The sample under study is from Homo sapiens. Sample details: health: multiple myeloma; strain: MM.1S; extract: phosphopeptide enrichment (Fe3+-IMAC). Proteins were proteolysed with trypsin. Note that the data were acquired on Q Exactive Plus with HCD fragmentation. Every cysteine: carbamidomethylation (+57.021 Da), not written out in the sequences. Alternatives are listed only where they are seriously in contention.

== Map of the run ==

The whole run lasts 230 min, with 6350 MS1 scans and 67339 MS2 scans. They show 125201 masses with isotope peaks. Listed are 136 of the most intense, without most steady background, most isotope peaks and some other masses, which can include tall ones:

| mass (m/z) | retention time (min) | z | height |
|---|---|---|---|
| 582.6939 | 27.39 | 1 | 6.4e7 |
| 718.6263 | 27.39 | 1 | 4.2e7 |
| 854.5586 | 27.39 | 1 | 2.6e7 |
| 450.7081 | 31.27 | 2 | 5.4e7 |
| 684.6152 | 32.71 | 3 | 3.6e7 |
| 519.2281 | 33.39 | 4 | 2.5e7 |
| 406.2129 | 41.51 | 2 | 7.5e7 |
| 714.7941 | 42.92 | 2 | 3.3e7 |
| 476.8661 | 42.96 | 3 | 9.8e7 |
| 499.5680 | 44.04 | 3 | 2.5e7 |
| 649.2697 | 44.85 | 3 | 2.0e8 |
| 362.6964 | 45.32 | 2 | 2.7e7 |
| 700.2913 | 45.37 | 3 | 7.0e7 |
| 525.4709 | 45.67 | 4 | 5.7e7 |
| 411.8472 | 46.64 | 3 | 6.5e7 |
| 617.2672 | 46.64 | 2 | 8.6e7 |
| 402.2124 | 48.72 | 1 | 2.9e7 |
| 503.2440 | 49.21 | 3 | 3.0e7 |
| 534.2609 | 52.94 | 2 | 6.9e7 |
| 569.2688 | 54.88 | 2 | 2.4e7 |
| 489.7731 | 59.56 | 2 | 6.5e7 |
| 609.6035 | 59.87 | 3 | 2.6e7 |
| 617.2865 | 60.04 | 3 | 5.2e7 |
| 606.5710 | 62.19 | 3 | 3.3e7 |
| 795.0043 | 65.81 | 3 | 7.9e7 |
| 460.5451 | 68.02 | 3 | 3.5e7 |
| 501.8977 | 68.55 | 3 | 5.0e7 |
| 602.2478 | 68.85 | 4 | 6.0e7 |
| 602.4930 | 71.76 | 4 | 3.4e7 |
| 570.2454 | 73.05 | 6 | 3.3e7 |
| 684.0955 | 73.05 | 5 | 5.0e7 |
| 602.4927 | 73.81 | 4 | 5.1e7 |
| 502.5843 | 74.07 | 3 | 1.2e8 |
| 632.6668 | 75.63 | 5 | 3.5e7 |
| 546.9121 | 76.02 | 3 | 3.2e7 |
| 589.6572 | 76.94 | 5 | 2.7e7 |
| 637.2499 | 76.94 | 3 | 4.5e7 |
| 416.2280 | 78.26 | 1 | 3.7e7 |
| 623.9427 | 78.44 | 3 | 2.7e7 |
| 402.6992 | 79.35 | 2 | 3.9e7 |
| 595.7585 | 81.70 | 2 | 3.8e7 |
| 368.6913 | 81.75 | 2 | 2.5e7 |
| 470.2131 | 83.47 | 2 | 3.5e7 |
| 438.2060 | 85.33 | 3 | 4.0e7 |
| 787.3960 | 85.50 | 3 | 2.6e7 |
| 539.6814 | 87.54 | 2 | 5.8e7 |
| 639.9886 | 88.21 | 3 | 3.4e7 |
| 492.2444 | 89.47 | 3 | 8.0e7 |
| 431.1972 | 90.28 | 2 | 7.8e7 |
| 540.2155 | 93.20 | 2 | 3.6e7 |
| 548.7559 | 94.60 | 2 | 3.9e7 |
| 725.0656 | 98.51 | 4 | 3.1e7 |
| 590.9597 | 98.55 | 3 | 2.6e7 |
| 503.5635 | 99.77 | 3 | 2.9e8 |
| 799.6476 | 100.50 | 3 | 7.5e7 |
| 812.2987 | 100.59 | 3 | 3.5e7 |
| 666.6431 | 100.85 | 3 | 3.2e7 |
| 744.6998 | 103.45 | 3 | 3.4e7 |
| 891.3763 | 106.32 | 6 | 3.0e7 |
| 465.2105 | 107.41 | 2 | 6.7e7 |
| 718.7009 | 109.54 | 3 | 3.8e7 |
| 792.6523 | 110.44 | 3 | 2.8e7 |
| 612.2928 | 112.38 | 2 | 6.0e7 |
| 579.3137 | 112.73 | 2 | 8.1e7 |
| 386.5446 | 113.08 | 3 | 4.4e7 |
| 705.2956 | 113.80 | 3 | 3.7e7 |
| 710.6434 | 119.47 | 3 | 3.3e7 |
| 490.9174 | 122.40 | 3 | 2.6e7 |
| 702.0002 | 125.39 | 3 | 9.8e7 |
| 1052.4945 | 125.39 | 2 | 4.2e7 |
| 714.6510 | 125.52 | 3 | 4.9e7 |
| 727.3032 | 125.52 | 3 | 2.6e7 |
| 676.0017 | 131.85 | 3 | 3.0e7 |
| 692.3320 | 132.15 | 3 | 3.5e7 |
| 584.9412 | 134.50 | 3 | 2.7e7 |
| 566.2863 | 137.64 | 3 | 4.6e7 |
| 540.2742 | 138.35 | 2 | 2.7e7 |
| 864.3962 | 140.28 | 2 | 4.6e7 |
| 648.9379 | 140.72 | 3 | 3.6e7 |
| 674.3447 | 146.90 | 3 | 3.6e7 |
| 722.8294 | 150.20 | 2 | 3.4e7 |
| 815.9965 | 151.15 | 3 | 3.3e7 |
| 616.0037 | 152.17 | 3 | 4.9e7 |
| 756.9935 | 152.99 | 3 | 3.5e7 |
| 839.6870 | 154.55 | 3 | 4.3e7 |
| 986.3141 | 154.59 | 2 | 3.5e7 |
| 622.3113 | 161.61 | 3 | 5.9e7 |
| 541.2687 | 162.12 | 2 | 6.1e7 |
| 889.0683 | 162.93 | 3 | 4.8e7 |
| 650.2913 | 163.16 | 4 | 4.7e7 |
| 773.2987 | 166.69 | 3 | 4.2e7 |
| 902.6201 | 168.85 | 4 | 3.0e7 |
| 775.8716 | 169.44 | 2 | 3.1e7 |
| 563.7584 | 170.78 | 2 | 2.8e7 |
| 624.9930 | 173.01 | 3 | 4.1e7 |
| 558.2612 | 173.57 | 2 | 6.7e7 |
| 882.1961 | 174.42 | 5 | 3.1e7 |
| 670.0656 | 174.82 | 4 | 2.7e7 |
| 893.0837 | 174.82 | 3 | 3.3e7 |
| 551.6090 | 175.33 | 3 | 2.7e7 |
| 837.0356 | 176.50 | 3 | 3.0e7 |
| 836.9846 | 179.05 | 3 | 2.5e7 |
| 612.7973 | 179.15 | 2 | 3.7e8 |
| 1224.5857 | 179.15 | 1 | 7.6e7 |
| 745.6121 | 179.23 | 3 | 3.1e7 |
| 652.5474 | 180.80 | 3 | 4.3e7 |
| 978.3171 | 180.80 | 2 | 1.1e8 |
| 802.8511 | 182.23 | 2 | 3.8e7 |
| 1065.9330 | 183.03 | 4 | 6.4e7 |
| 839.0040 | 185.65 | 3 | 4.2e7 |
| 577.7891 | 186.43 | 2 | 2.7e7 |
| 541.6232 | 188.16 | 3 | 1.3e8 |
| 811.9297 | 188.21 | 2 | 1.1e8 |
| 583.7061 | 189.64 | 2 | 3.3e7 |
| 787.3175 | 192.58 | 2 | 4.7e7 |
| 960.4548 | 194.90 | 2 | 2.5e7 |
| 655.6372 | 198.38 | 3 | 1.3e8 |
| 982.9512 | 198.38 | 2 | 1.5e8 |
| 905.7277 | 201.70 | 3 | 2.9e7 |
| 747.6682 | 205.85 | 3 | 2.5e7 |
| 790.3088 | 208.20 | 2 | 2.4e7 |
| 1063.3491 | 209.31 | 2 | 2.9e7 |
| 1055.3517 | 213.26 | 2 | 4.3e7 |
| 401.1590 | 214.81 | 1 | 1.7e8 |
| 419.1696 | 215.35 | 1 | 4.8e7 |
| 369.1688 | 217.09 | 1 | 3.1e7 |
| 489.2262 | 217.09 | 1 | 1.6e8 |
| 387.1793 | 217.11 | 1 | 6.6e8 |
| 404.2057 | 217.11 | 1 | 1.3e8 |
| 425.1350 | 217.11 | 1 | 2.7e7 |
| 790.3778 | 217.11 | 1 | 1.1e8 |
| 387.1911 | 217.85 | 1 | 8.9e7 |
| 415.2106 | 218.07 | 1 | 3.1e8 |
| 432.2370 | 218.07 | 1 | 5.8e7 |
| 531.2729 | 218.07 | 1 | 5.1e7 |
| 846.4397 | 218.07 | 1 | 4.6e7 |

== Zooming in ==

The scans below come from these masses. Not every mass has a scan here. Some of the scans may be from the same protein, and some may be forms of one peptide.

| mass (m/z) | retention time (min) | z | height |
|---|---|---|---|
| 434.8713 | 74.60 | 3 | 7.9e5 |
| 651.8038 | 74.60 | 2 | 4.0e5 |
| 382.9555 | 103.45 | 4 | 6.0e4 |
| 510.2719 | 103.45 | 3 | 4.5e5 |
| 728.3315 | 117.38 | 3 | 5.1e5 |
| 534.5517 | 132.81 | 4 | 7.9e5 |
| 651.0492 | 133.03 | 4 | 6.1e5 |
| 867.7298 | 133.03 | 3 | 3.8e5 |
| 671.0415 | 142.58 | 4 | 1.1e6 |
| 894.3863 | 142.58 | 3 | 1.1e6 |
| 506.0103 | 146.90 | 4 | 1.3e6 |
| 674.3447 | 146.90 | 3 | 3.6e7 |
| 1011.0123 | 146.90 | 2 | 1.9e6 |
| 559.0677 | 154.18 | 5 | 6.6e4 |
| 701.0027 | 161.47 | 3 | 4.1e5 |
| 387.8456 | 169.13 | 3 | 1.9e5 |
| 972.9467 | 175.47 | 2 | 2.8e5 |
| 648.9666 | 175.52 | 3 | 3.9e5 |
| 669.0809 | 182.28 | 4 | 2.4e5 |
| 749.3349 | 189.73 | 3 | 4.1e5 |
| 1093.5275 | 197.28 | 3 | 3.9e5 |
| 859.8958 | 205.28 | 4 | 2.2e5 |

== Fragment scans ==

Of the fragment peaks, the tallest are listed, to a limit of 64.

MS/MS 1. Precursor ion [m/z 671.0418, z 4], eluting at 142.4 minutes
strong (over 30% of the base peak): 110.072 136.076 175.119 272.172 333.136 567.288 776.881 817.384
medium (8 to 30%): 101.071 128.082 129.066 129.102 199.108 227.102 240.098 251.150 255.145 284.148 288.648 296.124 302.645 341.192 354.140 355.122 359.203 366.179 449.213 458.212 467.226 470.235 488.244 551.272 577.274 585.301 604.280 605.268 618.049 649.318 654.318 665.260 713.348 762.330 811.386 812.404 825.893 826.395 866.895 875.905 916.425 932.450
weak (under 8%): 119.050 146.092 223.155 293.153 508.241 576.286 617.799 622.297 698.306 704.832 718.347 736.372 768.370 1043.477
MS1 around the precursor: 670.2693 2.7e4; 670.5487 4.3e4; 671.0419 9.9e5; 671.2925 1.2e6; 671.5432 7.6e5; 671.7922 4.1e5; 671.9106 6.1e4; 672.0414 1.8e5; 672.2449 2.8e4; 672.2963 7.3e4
Plausible peptides:
1) QQDLHLES[Phospho]PQRQPEYSPES[Phospho]PR (confidence 0.90)
2) QQDLHLES[Phospho]PQRQPEYS[Phospho]PESPR (confidence 0.05)
Localization is not certain.
From: Coiled-coil domain-containing protein 86 (CCDC86, Q9H6F5)
Annotated peaks (best match): 175.12: y1; 272.17: y2; 665.26: y5; 333.14: y5^2; 622.30: b5; 255.15: y2-NH3; 341.19: y3-H3PO4; 470.24: y4-H3PO4; 567.29: y5-H3PO4; 284.15: y5-H3PO4^2; 654.32: y6-H3PO4; 817.38: y7-H3PO4; 1043.48: y9-H3PO4; 776.88: y13-H3PO4^2; 240.10: b2-NH3; 354.14: b3-H2O; 355.12: b3-NH3; 467.23: b4-H2O; 604.28: b5-H2O; 605.27: b5-NH3; 302.65: b5-H2O^2; 718.35: b6-NH3; 698.31: b11-NH3^2; 762.33: b12-NH3^2; 101.07: a1; 199.11: int(PE-CO); 223.16: int(LH-CO); 227.10: int(PE); 251.15: int(LH); 366.18: int(DLH); 736.37: int(PQRQPE); 110.07: Imm-H; 136.08: Imm-Y

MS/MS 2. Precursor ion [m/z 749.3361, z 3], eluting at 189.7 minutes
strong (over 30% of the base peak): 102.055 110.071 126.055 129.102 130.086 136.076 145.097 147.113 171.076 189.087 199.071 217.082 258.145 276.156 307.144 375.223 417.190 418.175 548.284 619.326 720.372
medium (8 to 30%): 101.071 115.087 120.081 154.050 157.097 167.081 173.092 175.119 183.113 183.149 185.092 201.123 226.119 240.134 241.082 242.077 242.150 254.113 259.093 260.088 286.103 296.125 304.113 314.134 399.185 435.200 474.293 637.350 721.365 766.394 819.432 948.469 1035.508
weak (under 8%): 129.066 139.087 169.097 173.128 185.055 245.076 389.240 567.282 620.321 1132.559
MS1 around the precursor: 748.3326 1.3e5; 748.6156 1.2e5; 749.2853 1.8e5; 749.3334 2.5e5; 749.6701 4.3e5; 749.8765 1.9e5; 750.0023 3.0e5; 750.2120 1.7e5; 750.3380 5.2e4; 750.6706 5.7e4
Plausible peptides:
1) SESTDSLGGLS[Phospho]PSEVTAIQCK (confidence 0.80)
2) SESTDS[Phospho]LGGLSPSEVTAIQCK (confidence 0.15)
Localization is not certain.
From: Germinal-center associated nuclear protein (MCM3AP, O60318)
Annotated peaks (best match): 147.11: y1; 307.14: y2; 435.20: y3; 548.28: y4; 619.33: y5; 720.37: y6; 819.43: y7; 948.47: y8; 1035.51: y9; 1132.56: y10; 217.08: b2; 304.11: b3; 129.10: y1-H2O; 130.09: y1-NH3; 417.19: y3-H2O; 418.18: y3-NH3; 199.07: b2-H2O; 286.10: b3-H2O; 189.09: a2; 145.10: int(TA-CO); 157.10: int(PS-CO); 167.08: int(PS-H2O); 173.09: int(TA); 173.13: int(SL-CO); 183.11: int(SL-H2O); 185.09: int(PS); 201.12: int(SL); 240.13: int(SLG-H2O); 242.15: int(IQ); 258.15: int(SLG); 296.13: int(PSE-H2O); 314.13: int(PSE); 101.07: Imm-Q; 102.06: Imm-E

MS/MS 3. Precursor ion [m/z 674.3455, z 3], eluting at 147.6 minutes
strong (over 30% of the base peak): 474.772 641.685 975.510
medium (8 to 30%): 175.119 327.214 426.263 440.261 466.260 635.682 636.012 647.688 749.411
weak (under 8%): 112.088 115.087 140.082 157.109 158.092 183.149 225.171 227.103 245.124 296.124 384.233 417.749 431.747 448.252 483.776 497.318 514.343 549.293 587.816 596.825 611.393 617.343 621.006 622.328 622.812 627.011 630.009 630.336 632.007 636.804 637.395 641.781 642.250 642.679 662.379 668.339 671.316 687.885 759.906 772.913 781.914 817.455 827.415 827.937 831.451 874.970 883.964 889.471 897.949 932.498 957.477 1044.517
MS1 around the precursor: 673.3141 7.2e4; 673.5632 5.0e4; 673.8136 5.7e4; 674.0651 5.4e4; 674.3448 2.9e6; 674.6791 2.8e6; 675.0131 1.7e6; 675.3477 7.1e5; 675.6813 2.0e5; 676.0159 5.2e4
Plausible peptides:
1) RLGGLRPES[Phospho]PESLTSVSR (confidence 0.99)
From: Coiled-coil domain-containing protein 86 (CCDC86, Q9H6F5)
Annotated peaks: 175.12: y1; 448.25: y4; 549.29: y5; 662.38: y6; 749.41: y7; 975.51: y9; 327.21: b3; 384.23: b4; 497.32: b5; 440.26: b8^2; 636.80: b11^2; 157.11: y1-H2O; 158.09: y1-NH3; 245.12: y2-NH3; 1044.52: y10-H3PO4; 827.42: y16-H3PO4^2; 883.96: y17-H3PO4^2; 431.75: b8-NH3^2; 474.77: b9-H3PO4^2; 587.82: b11-H3PO4^2; 671.32: b12-H2O^2; 687.89: b13-H3PO4^2; 781.91: b15-H3PO4^2; 831.45: b16-H3PO4^2; 874.97: b17-H3PO4^2; 641.69: parent-H3PO4^3; 668.34: parent-H2O^3; 227.10: int(PE); 112.09: Imm-R-NH3

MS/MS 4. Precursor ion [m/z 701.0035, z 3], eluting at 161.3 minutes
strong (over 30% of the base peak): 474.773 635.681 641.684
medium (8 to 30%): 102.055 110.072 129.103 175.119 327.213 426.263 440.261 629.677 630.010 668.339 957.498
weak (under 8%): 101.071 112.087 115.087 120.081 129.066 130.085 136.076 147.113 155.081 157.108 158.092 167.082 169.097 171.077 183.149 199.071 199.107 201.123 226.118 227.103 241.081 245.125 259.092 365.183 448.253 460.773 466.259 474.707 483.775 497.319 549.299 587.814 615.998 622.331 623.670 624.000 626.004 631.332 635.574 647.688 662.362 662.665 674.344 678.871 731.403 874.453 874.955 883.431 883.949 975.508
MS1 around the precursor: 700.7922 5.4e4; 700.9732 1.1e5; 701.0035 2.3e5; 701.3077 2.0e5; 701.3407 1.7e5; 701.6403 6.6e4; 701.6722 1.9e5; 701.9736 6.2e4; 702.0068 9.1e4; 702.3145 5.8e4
Compared with scan 3, this peptide measures about 79.97 Da heavier. Shared peaks include scan 3's b3, b5, b8^2, y1, y4 and y5.
Plausible peptides:
1) RLGGLRPES[Phospho]PES[Phospho]LTSVSR (confidence 0.80)
2) RLGGLRPES[Phospho]PESLT[Phospho]SVSR (confidence 0.05)
Localization is not certain.
From: Coiled-coil domain-containing protein 86 (CCDC86, Q9H6F5)
Annotated peaks (best match): 175.12: y1; 448.25: y4; 549.30: y5; 327.21: b3; 497.32: b5; 440.26: b8^2; 157.11: y1-H2O; 158.09: y1-NH3; 245.13: y2-NH3; 731.40: y7-H3PO4; 957.50: y9-H3PO4; 474.77: b9-H3PO4^2; 587.81: b11-H3PO4^2; 668.34: parent-H3PO4^3; 102.06: Imm-E; 112.09: Imm-R-NH3

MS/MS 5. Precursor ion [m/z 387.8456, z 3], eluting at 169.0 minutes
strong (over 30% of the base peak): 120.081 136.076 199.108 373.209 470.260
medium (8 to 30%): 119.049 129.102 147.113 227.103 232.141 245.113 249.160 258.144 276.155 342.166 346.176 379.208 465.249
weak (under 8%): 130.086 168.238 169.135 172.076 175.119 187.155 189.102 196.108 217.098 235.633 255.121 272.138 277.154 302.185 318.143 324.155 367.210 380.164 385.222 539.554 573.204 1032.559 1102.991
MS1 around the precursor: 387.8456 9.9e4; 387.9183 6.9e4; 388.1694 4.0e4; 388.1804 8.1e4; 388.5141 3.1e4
Plausible peptides:
1) YLS[Phospho]FTPPEK (confidence 0.70)
2) YLSFT[Phospho]PPEK (confidence 0.25)
Localization is not certain.
From: Serine/threonine-protein kinase PAK 2 (PAK2, Q13177)
Annotated peaks (best match): 147.11: y1; 276.16: y2; 373.21: y3; 470.26: y4; 235.63: y4^2; 277.15: b2; 129.10: y1-H2O; 130.09: y1-NH3; 258.14: y2-H2O; 346.18: b3-H3PO4; 573.20: b4-H2O; 249.16: a2; 199.11: int(TP); 227.10: int(PE); 324.16: int(PPE); 120.08: Imm-F; 136.08: Imm-Y

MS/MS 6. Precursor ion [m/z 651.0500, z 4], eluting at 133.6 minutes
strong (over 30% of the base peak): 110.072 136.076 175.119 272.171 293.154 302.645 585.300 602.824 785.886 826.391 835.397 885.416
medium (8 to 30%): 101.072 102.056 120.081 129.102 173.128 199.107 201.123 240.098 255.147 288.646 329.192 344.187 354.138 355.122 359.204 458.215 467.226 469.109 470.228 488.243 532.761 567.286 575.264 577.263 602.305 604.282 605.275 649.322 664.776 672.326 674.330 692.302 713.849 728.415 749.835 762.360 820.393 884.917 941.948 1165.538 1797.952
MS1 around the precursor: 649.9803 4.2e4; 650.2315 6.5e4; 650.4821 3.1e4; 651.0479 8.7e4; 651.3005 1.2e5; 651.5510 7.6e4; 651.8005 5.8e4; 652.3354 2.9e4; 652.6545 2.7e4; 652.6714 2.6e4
Compared with scan 1, the neutral mass is about 79.97 Da lighter. Recurring here: scan 1's y1 and y2. Shifted by that mass, divided by the ion's charge: scan 1's y5 to 585.30, y5^2 to 293.15.
Plausible peptides:
1) QQDLHLES[Phospho]PQRQPEYSPESPR (confidence 0.99)
From: Coiled-coil domain-containing protein 86 (CCDC86, Q9H6F5)
Annotated peaks: 175.12: y1; 272.17: y2; 359.20: y3; 488.24: y4; 585.30: y5; 293.15: y5^2; 672.33: y6; 835.40: y7; 785.89: y13^2; 255.15: y2-NH3; 567.29: y5-H2O; 820.39: y14-H3PO4^2; 884.92: y15-H3PO4^2; 240.10: b2-NH3; 354.14: b3-H2O; 355.12: b3-NH3; 467.23: b4-H2O; 604.28: b5-H2O; 605.28: b5-NH3; 302.65: b5-H2O^2; 101.07: a1; 102.06: Imm-E; 110.07: Imm-H; 136.08: Imm-Y

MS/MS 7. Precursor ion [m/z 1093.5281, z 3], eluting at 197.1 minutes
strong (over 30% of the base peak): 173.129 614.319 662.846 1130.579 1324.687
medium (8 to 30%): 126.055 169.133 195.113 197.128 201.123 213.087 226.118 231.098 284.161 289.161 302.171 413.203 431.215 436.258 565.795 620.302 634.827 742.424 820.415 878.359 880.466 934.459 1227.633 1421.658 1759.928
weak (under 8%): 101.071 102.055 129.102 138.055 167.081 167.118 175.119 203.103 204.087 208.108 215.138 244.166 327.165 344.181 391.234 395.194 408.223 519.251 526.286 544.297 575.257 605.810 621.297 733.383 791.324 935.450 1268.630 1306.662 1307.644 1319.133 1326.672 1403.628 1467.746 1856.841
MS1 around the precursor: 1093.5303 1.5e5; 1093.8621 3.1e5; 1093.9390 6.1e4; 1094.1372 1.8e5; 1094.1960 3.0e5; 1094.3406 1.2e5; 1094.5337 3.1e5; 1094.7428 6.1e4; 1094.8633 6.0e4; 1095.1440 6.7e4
Plausible peptides:
1) SLTEISTDFDRSS[Phospho]PPLQPPPVNSLTTENR (confidence 0.60)
2) SLTEISTDFDRS[Phospho]SPPLQPPPVNSLTTENR (confidence 0.15)
3) SLTEIS[Phospho]TDFDRSSPPLQPPPVNSLTTENR (confidence 0.10)
4) SLTEIST[Phospho]DFDRSSPPLQPPPVNSLTTENR (confidence 0.10)
Localization is not certain.
From: Ubiquitin carboxyl-terminal hydrolase CYLD (CYLD, Q9NQC7)
Annotated peaks (best match): 175.12: y1; 289.16: y2; 519.25: y4; 620.30: y5; 733.38: y6; 820.42: y7; 934.46: y8; 1130.58: y10; 565.80: y10^2; 1227.63: y11; 614.32: y11^2; 1324.69: y12; 662.85: y12^2; 1759.93: y16; 880.47: y16^2; 201.12: b2; 302.17: b3; 431.22: b4; 544.30: b5; 605.81: y11-NH3^2; 1306.66: y12-H2O; 284.16: b3-H2O; 413.20: b4-H2O; 526.29: b5-H2O; 1421.66: b13-H3PO4; 173.13: a2; 167.12: int(PP-CO); 169.13: int(PV-CO); 195.11: int(PP); 197.13: int(PV); 203.10: int(TT); 213.09: int(TE-H2O); 215.14: int(LT); 226.12: int(QP); 231.10: int(TE); 344.18: int(LTE); 391.23: int(PPPV); 408.22: int(PPVN); 436.26: int(PPLQ); 101.07: Imm-Q; 102.06: Imm-E

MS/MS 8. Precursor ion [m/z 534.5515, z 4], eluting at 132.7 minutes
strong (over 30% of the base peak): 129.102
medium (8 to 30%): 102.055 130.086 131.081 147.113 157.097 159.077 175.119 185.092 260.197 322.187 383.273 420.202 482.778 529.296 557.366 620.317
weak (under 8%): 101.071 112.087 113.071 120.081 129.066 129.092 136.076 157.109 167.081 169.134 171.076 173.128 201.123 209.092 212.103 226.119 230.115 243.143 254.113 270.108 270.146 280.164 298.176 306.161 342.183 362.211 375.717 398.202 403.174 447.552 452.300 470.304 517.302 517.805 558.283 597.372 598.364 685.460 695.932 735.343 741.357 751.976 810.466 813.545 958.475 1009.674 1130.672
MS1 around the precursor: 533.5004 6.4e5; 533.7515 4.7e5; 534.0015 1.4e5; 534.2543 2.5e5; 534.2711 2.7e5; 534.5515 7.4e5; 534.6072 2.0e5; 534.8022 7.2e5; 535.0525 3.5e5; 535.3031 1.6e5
Plausible peptides:
1) TGASSLLNKSS[Phospho]PVKKPSLLK (confidence 0.50)
2) TGASSLLNKS[Phospho]SPVKKPSLLK (confidence 0.15)
3) TGASS[Phospho]LLNKSSPVKKPSLLK (confidence 0.15)
4) TGAS[Phospho]SLLNKSSPVKKPSLLK (confidence 0.10)
Localization is not certain.
From: Germinal-center associated nuclear protein (MCM3AP, O60318)
Annotated peaks (best match): 147.11: y1; 260.20: y2; 557.37: y5; 685.46: y6; 1009.67: y9; 159.08: b2; 230.12: b3; 129.10: y1-H2O; 130.09: y1-NH3; 212.10: b3-H2O; 131.08: a2; 280.16: int(PSL-H2O); 298.18: int(PSL)

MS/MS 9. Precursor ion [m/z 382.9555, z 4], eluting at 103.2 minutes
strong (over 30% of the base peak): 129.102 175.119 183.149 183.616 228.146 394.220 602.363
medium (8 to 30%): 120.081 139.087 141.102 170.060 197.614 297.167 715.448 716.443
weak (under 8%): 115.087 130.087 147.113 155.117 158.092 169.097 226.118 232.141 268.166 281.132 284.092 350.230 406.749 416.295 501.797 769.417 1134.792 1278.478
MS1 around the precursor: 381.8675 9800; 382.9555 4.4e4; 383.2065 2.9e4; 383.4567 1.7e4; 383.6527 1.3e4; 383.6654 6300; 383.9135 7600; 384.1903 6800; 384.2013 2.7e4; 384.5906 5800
Plausible peptides:
1) ARS[Phospho]PPQPLGELKR (confidence 0.99)
From: Uncharacterized protein MISP3 (MISP3, Q96FF7)
Annotated peaks: 175.12: y1; 416.30: y3; 602.36: y5; 715.45: y6; 406.75: y7^2; 228.15: b2; 158.09: y1-NH3; 297.17: b3-H3PO4; 394.22: b4-H3PO4; 197.61: b4-H3PO4^2; 226.12: int(PQ); 268.17: int(PLG)

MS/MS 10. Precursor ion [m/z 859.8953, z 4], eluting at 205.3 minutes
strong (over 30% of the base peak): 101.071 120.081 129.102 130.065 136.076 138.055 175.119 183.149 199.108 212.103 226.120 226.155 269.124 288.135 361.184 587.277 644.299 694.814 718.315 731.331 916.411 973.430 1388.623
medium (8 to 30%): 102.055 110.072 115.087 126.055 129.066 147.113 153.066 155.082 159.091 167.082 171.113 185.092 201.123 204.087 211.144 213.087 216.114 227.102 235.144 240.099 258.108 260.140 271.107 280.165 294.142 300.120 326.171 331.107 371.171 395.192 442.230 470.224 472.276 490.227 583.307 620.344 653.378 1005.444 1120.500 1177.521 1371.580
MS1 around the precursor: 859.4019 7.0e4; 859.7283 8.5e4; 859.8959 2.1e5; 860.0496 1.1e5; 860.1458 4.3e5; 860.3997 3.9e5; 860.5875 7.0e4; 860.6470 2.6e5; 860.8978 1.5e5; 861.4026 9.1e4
Plausible peptides:
1) WTPKS[Phospho]PLDPDSGLLSCTLPNGFGGQSGPEGER (confidence 0.90)
From: Sentrin-specific protease 3 (SENP3, Q9H4L4)
Annotated peaks: 175.12: y1; 361.18: y3; 490.23: y4; 587.28: y5; 294.14: y5^2; 644.30: y6; 731.33: y7; 916.41: y9; 973.43: y10; 1120.50: y11; 1177.52: y12; 1388.62: y14; 694.81: y14^2; 288.14: b2; 1005.44: b8; 1371.58: y14-NH3; 260.14: a2; 155.08: int(GP); 171.11: int(GL); 183.15: int(PL-CO); 185.09: int(DP-CO); 199.11: int(TP); 201.12: int(LS); 211.14: int(PL); 212.10: int(PN); 213.09: int(DP); 226.16: int(PK); 227.10: int(PE); 269.12: int(PNG); 300.12: int(PDS); 326.17: int(PLD); 470.22: int(PDSGL); 583.31: int(PDSGLL); 718.32: int(PKS[Phospho]PLD); 101.07: Imm-Q; 102.06: Imm-E; 120.08: Imm-F; 159.09: Imm-W

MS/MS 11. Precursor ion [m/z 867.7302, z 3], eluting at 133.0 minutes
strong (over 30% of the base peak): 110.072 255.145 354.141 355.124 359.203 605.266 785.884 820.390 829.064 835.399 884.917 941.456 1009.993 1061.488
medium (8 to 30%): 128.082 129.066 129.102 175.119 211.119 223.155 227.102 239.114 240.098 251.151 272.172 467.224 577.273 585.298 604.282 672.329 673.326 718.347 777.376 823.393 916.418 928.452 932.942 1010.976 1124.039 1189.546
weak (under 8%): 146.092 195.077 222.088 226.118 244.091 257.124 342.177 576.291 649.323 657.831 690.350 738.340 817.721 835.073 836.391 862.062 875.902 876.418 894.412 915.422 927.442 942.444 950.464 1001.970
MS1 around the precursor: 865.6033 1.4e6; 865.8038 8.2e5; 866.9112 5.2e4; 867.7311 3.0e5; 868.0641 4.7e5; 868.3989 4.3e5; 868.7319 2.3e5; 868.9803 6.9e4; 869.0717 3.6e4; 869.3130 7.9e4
The same neutral mass as scan 6, at another charge. Shared peaks include that scan's y1, y2, y3, y5, y6, y7 and y13^2.
Plausible peptides:
1) QQDLHLES[Phospho]PQRQPEYSPESPR (confidence 0.99)
From: Coiled-coil domain-containing protein 86 (CCDC86, Q9H6F5)
Annotated peaks: 175.12: y1; 272.17: y2; 359.20: y3; 585.30: y5; 672.33: y6; 835.40: y7; 1061.49: y9; 1189.55: y10; 673.33: y11^2; 785.88: y13^2; 257.12: b2; 255.15: y2-NH3; 342.18: y3-NH3; 777.38: y13-NH3^2; 820.39: y14-H3PO4^2; 884.92: y15-H3PO4^2; 941.46: y16-H3PO4^2; 1009.99: y17-H3PO4^2; 1124.04: y19-H3PO4^2; 239.11: b2-H2O; 240.10: b2-NH3; 354.14: b3-H2O; 355.12: b3-NH3; 467.22: b4-H2O; 604.28: b5-H2O; 605.27: b5-NH3; 718.35: b6-NH3; 657.83: b11-H3PO4^2; 835.07: parent-H3PO4^3; 223.16: int(LH-CO); 226.12: int(PQ); 227.10: int(PE); 244.09: int(QD); 251.15: int(LH); 110.07: Imm-H

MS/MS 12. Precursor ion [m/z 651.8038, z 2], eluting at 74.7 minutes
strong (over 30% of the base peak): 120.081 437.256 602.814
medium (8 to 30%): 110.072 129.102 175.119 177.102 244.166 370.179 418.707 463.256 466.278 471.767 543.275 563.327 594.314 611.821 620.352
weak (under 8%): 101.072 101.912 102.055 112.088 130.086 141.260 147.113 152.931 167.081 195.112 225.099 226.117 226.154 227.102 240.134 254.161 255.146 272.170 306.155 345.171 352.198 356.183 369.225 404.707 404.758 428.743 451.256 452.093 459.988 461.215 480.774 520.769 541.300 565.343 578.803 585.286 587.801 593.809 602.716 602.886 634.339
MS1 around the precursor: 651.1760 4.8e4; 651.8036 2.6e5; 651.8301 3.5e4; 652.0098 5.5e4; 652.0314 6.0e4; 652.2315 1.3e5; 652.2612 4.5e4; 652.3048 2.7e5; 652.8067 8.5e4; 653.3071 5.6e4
Plausible peptides:
1) FDS[Phospho]PRGPPPPR (confidence 0.99)
From: Sentrin-specific protease 3 (SENP3, Q9H4L4)
Annotated peaks: 175.12: y1; 272.17: y2; 369.23: y3; 466.28: y4; 563.33: y5; 620.35: y6; 437.26: y8^2; 254.16: y2-H2O; 255.15: y2-NH3; 352.20: y3-NH3; 428.74: y8-NH3^2; 471.77: y9-H3PO4^2; 370.18: b7-H3PO4^2; 418.71: b8-H3PO4^2; 602.81: parent-H3PO4^2; 195.11: int(PP); 112.09: Imm-R-NH3; 120.08: Imm-F

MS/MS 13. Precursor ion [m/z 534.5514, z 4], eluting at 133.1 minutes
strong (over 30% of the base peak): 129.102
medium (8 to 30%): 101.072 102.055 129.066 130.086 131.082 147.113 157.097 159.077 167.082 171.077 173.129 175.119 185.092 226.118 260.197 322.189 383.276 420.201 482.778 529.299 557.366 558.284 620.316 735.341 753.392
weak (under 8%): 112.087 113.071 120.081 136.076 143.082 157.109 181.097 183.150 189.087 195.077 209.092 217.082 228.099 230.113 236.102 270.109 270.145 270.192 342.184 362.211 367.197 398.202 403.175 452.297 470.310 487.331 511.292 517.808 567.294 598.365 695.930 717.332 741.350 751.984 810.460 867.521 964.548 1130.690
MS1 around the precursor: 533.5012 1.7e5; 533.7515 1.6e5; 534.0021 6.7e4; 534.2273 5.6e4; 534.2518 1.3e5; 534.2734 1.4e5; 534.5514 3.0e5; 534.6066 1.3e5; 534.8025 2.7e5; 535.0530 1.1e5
Plausible peptides:
1) TGASSLLNKSS[Phospho]PVKKPSLLK (confidence 0.55)
2) TGASSLLNKS[Phospho]SPVKKPSLLK (confidence 0.15)
3) TGASS[Phospho]LLNKSSPVKKPSLLK (confidence 0.10)
4) TGAS[Phospho]SLLNKSSPVKKPSLLK (confidence 0.05)
Localization is not certain.
From: Germinal-center associated nuclear protein (MCM3AP, O60318)
Annotated peaks (best match): 147.11: y1; 260.20: y2; 557.37: y5; 159.08: b2; 230.11: b3; 129.10: y1-H2O; 130.09: y1-NH3; 131.08: a2

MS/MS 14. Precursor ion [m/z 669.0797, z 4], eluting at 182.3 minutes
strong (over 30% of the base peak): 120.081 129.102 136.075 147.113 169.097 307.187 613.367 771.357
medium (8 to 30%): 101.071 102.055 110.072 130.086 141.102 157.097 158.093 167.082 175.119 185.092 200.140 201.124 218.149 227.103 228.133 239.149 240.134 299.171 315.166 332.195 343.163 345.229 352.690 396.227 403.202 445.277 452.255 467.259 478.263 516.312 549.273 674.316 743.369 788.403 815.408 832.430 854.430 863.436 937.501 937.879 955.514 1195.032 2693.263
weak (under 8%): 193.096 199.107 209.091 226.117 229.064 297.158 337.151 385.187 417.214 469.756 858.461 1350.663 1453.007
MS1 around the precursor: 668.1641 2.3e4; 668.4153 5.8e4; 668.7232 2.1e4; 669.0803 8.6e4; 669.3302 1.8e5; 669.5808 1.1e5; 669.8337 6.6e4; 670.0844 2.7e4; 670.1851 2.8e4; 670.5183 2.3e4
Plausible peptides:
1) QKYLSFT[Phospho]PPEKDGFPSGTPALNAK (confidence 0.65)
2) QKYLS[Phospho]FTPPEKDGFPSGTPALNAK (confidence 0.20)
Localization is not certain.
From: Serine/threonine-protein kinase PAK 2 (PAK2, Q13177)
Annotated peaks (best match): 147.11: y1; 218.15: y2; 332.20: y3; 445.28: y4; 516.31: y5; 613.37: y6; 307.19: y6^2; 858.46: y9; 955.51: y10; 478.26: y10^2; 863.44: y17^2; 129.10: y1-H2O; 130.09: y1-NH3; 200.14: y2-H2O; 201.12: y2-NH3; 315.17: y3-NH3; 937.50: y10-H2O; 469.76: y10-NH3^2; 854.43: y17-H2O^2; 239.15: b2-H2O; 240.13: b2-NH3; 120.08: b2-H2O^2; 403.20: b3-NH3; 101.07: a1; 141.10: int(PA-CO); 157.10: int(PS-CO); 167.08: int(PS-H2O); 169.10: int(PA); 185.09: int(PS); 199.11: int(TP); 209.09: int(PE-H2O); 227.10: int(PE); 228.13: int(LN); 299.17: int(ALN); 343.16: int(PSGT); 396.23: int(PALN); 467.26: int(PALNA); 674.32: int(PEKDGF); 102.06: Imm-E; 136.08: Imm-Y

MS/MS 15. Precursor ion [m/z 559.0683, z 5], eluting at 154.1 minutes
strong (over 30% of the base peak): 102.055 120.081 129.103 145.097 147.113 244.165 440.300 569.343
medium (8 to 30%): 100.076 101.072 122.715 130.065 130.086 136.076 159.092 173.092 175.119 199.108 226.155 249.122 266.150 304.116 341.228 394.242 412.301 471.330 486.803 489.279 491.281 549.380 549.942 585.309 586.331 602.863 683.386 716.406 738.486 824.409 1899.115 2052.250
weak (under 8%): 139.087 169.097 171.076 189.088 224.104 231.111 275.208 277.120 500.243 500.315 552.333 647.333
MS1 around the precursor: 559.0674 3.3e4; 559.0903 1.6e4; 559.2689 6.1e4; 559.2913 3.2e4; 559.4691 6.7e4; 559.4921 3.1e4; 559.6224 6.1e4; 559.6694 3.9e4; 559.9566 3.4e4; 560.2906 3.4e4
Plausible peptides:
1) RALVEFESNPEETREPGS[Phospho]PPSVQR (confidence 0.80)
2) RALVEFESNPEET[Phospho]REPGSPPSVQR (confidence 0.05)
Localization is not certain.
From: Coiled-coil domain-containing protein 86 (CCDC86, Q9H6F5)
Annotated peaks (best match): 175.12: y1; 489.28: y4; 586.33: y5; 683.39: y6; 341.23: b3; 440.30: b4; 569.34: b5; 716.41: b6; 824.41: y15-H3PO4^2; 412.30: a4; 101.07: Imm-Q; 102.06: Imm-E; 120.08: Imm-F

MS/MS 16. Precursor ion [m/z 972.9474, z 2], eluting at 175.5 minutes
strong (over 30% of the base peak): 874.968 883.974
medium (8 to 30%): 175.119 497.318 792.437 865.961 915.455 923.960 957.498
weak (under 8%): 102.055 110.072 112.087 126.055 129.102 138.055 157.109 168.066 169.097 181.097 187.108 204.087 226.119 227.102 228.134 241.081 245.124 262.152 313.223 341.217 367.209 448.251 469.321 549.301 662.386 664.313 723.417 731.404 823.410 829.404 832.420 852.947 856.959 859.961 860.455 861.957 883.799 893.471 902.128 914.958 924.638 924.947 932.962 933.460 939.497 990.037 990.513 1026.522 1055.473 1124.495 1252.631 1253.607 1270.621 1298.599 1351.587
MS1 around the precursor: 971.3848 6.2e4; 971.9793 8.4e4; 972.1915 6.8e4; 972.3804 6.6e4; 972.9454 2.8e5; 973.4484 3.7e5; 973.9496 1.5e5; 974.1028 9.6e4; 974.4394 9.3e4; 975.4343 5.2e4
Relative to scan 3, the neutral mass is about 76.13 Da lighter. Recurring here: scan 3's y1, y4, y5 and y6.
Plausible peptides:
1) LGGLRPES[Phospho]PES[Phospho]LTSVSR (confidence 0.99)
From: Coiled-coil domain-containing protein 86 (CCDC86, Q9H6F5)
Annotated peaks: 175.12: y1; 262.15: y2; 448.25: y4; 549.30: y5; 662.39: y6; 1055.47: y9; 228.13: b3; 341.22: b4; 497.32: b5; 723.42: b7; 157.11: y1-H2O; 245.12: y2-NH3; 731.40: y7-H3PO4; 860.46: y8-H3PO4; 957.50: y9-H3PO4; 1124.50: y10-H3PO4; 792.44: b8-H3PO4; 1298.60: b12-H3PO4; 313.22: a4; 469.32: a5; 923.96: parent-H3PO4^2; 102.06: Imm-E; 112.09: Imm-R-NH3

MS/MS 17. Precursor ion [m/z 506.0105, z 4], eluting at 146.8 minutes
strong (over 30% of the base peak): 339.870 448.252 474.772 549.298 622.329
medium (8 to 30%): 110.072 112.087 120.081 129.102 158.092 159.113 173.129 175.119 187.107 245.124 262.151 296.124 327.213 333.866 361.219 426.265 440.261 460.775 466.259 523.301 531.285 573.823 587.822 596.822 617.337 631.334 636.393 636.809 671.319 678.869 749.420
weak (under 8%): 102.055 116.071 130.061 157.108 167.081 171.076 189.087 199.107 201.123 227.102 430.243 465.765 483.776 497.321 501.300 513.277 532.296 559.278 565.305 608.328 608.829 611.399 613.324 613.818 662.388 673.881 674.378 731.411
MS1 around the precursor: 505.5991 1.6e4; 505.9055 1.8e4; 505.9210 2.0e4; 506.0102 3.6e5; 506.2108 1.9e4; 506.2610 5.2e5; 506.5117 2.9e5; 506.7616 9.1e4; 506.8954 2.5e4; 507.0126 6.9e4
The same neutral mass as scan 3, at another charge. Recurring here: scan 3's b5, b8^2, b11^2, y1, y4, y5, y6 and y7.
Plausible peptides:
1) RLGGLRPES[Phospho]PESLTSVSR (confidence 0.99)
From: Coiled-coil domain-containing protein 86 (CCDC86, Q9H6F5)
Annotated peaks: 175.12: y1; 262.15: y2; 361.22: y3; 448.25: y4; 549.30: y5; 662.39: y6; 749.42: y7; 327.21: b3; 497.32: b5; 440.26: b8^2; 636.81: b11^2; 157.11: y1-H2O; 158.09: y1-NH3; 245.12: y2-NH3; 430.24: y4-H2O; 531.29: y5-H2O; 731.41: y7-H2O; 636.39: b6-NH3; 474.77: b9-H3PO4^2; 523.30: b10-H3PO4^2; 587.82: b11-H3PO4^2; 631.33: b12-H3PO4^2; 671.32: b12-H2O^2; 159.11: int(SV-CO); 171.08: int(TS-H2O); 173.13: int(SL-CO); 187.11: int(SV); 189.09: int(TS); 199.11: int(PE-CO); 201.12: int(SL); 227.10: int(PE); 102.06: Imm-E; 112.09: Imm-R-NH3

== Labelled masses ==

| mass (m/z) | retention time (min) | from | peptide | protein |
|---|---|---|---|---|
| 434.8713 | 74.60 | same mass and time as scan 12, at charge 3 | FDS[Phospho]PRGPPPPR | SENP3 |
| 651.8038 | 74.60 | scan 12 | FDS[Phospho]PRGPPPPR | SENP3 |
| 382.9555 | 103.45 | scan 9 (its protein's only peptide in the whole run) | ARS[Phospho]PPQPLGELKR | MISP3 (rests on one peptide) |
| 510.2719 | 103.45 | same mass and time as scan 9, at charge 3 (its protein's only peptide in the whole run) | ARS[Phospho]PPQPLGELKR | MISP3 (rests on one peptide) |
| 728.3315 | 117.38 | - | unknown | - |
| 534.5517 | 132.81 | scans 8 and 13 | TGASSLLNKSS[Phospho]PVKKPSLLK (site uncertain) | MCM3AP |
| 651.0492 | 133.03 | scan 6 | QQDLHLES[Phospho]PQRQPEYSPESPR | CCDC86 |
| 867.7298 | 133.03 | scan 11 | QQDLHLES[Phospho]PQRQPEYSPESPR | CCDC86 |
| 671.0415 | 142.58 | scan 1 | QQDLHLES[Phospho]PQRQPEYSPES[Phospho]PR (site uncertain) | CCDC86 |
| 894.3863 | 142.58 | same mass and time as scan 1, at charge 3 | QQDLHLES[Phospho]PQRQPEYSPES[Phospho]PR (site uncertain) | CCDC86 |
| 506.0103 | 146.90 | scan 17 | RLGGLRPES[Phospho]PESLTSVSR | CCDC86 |
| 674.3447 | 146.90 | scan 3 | RLGGLRPES[Phospho]PESLTSVSR | CCDC86 |
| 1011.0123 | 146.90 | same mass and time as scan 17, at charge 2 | RLGGLRPES[Phospho]PESLTSVSR | CCDC86 |
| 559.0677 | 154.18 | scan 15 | RALVEFESNPEETREPGS[Phospho]PPSVQR (site uncertain) | CCDC86 |
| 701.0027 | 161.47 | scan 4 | RLGGLRPES[Phospho]PES[Phospho]LTSVSR (site uncertain) | CCDC86 |
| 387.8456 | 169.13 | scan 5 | YLS[Phospho]FTPPEK (site uncertain) | PAK2 |
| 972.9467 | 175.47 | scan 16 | LGGLRPES[Phospho]PES[Phospho]LTSVSR | CCDC86 |
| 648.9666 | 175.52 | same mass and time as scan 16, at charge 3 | LGGLRPES[Phospho]PES[Phospho]LTSVSR | CCDC86 |
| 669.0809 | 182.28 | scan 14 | QKYLSFT[Phospho]PPEKDGFPSGTPALNAK (site uncertain) | PAK2 |
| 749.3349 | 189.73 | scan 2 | SESTDSLGGLS[Phospho]PSEVTAIQCK (site uncertain) | MCM3AP |
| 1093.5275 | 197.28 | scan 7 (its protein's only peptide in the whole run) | SLTEISTDFDRSS[Phospho]PPLQPPPVNSLTTENR (site uncertain) | CYLD (rests on one peptide) |
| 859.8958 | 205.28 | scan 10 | WTPKS[Phospho]PLDPDSGLLSCTLPNGFGGQSGPEGER | SENP3 |

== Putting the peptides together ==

- Scans 1, 3, 4, 6, 11, 15, 16 and 17: 4 peptides of Coiled-coil domain-containing protein 86 (CCDC86, Q9H6F5). These scans cover residues 10-27, 30-53 and 95-115 of its 360 residues.
- Scans 2, 8 and 13: 2 peptides of Germinal-center associated nuclear protein (MCM3AP, O60318). These scans cover residues 420-440 and 547-566 of its 1980 residues.
- Scans 5 and 14: 2 peptides of Serine/threonine-protein kinase PAK 2 (PAK2, Q13177). These scans cover residues 137-160 of its 524 residues.
- Scans 10 and 12: 2 peptides of Sentrin-specific protease 3 (SENP3, Q9H4L4). These scans cover residues 186-196 and 228-259 of its 574 residues.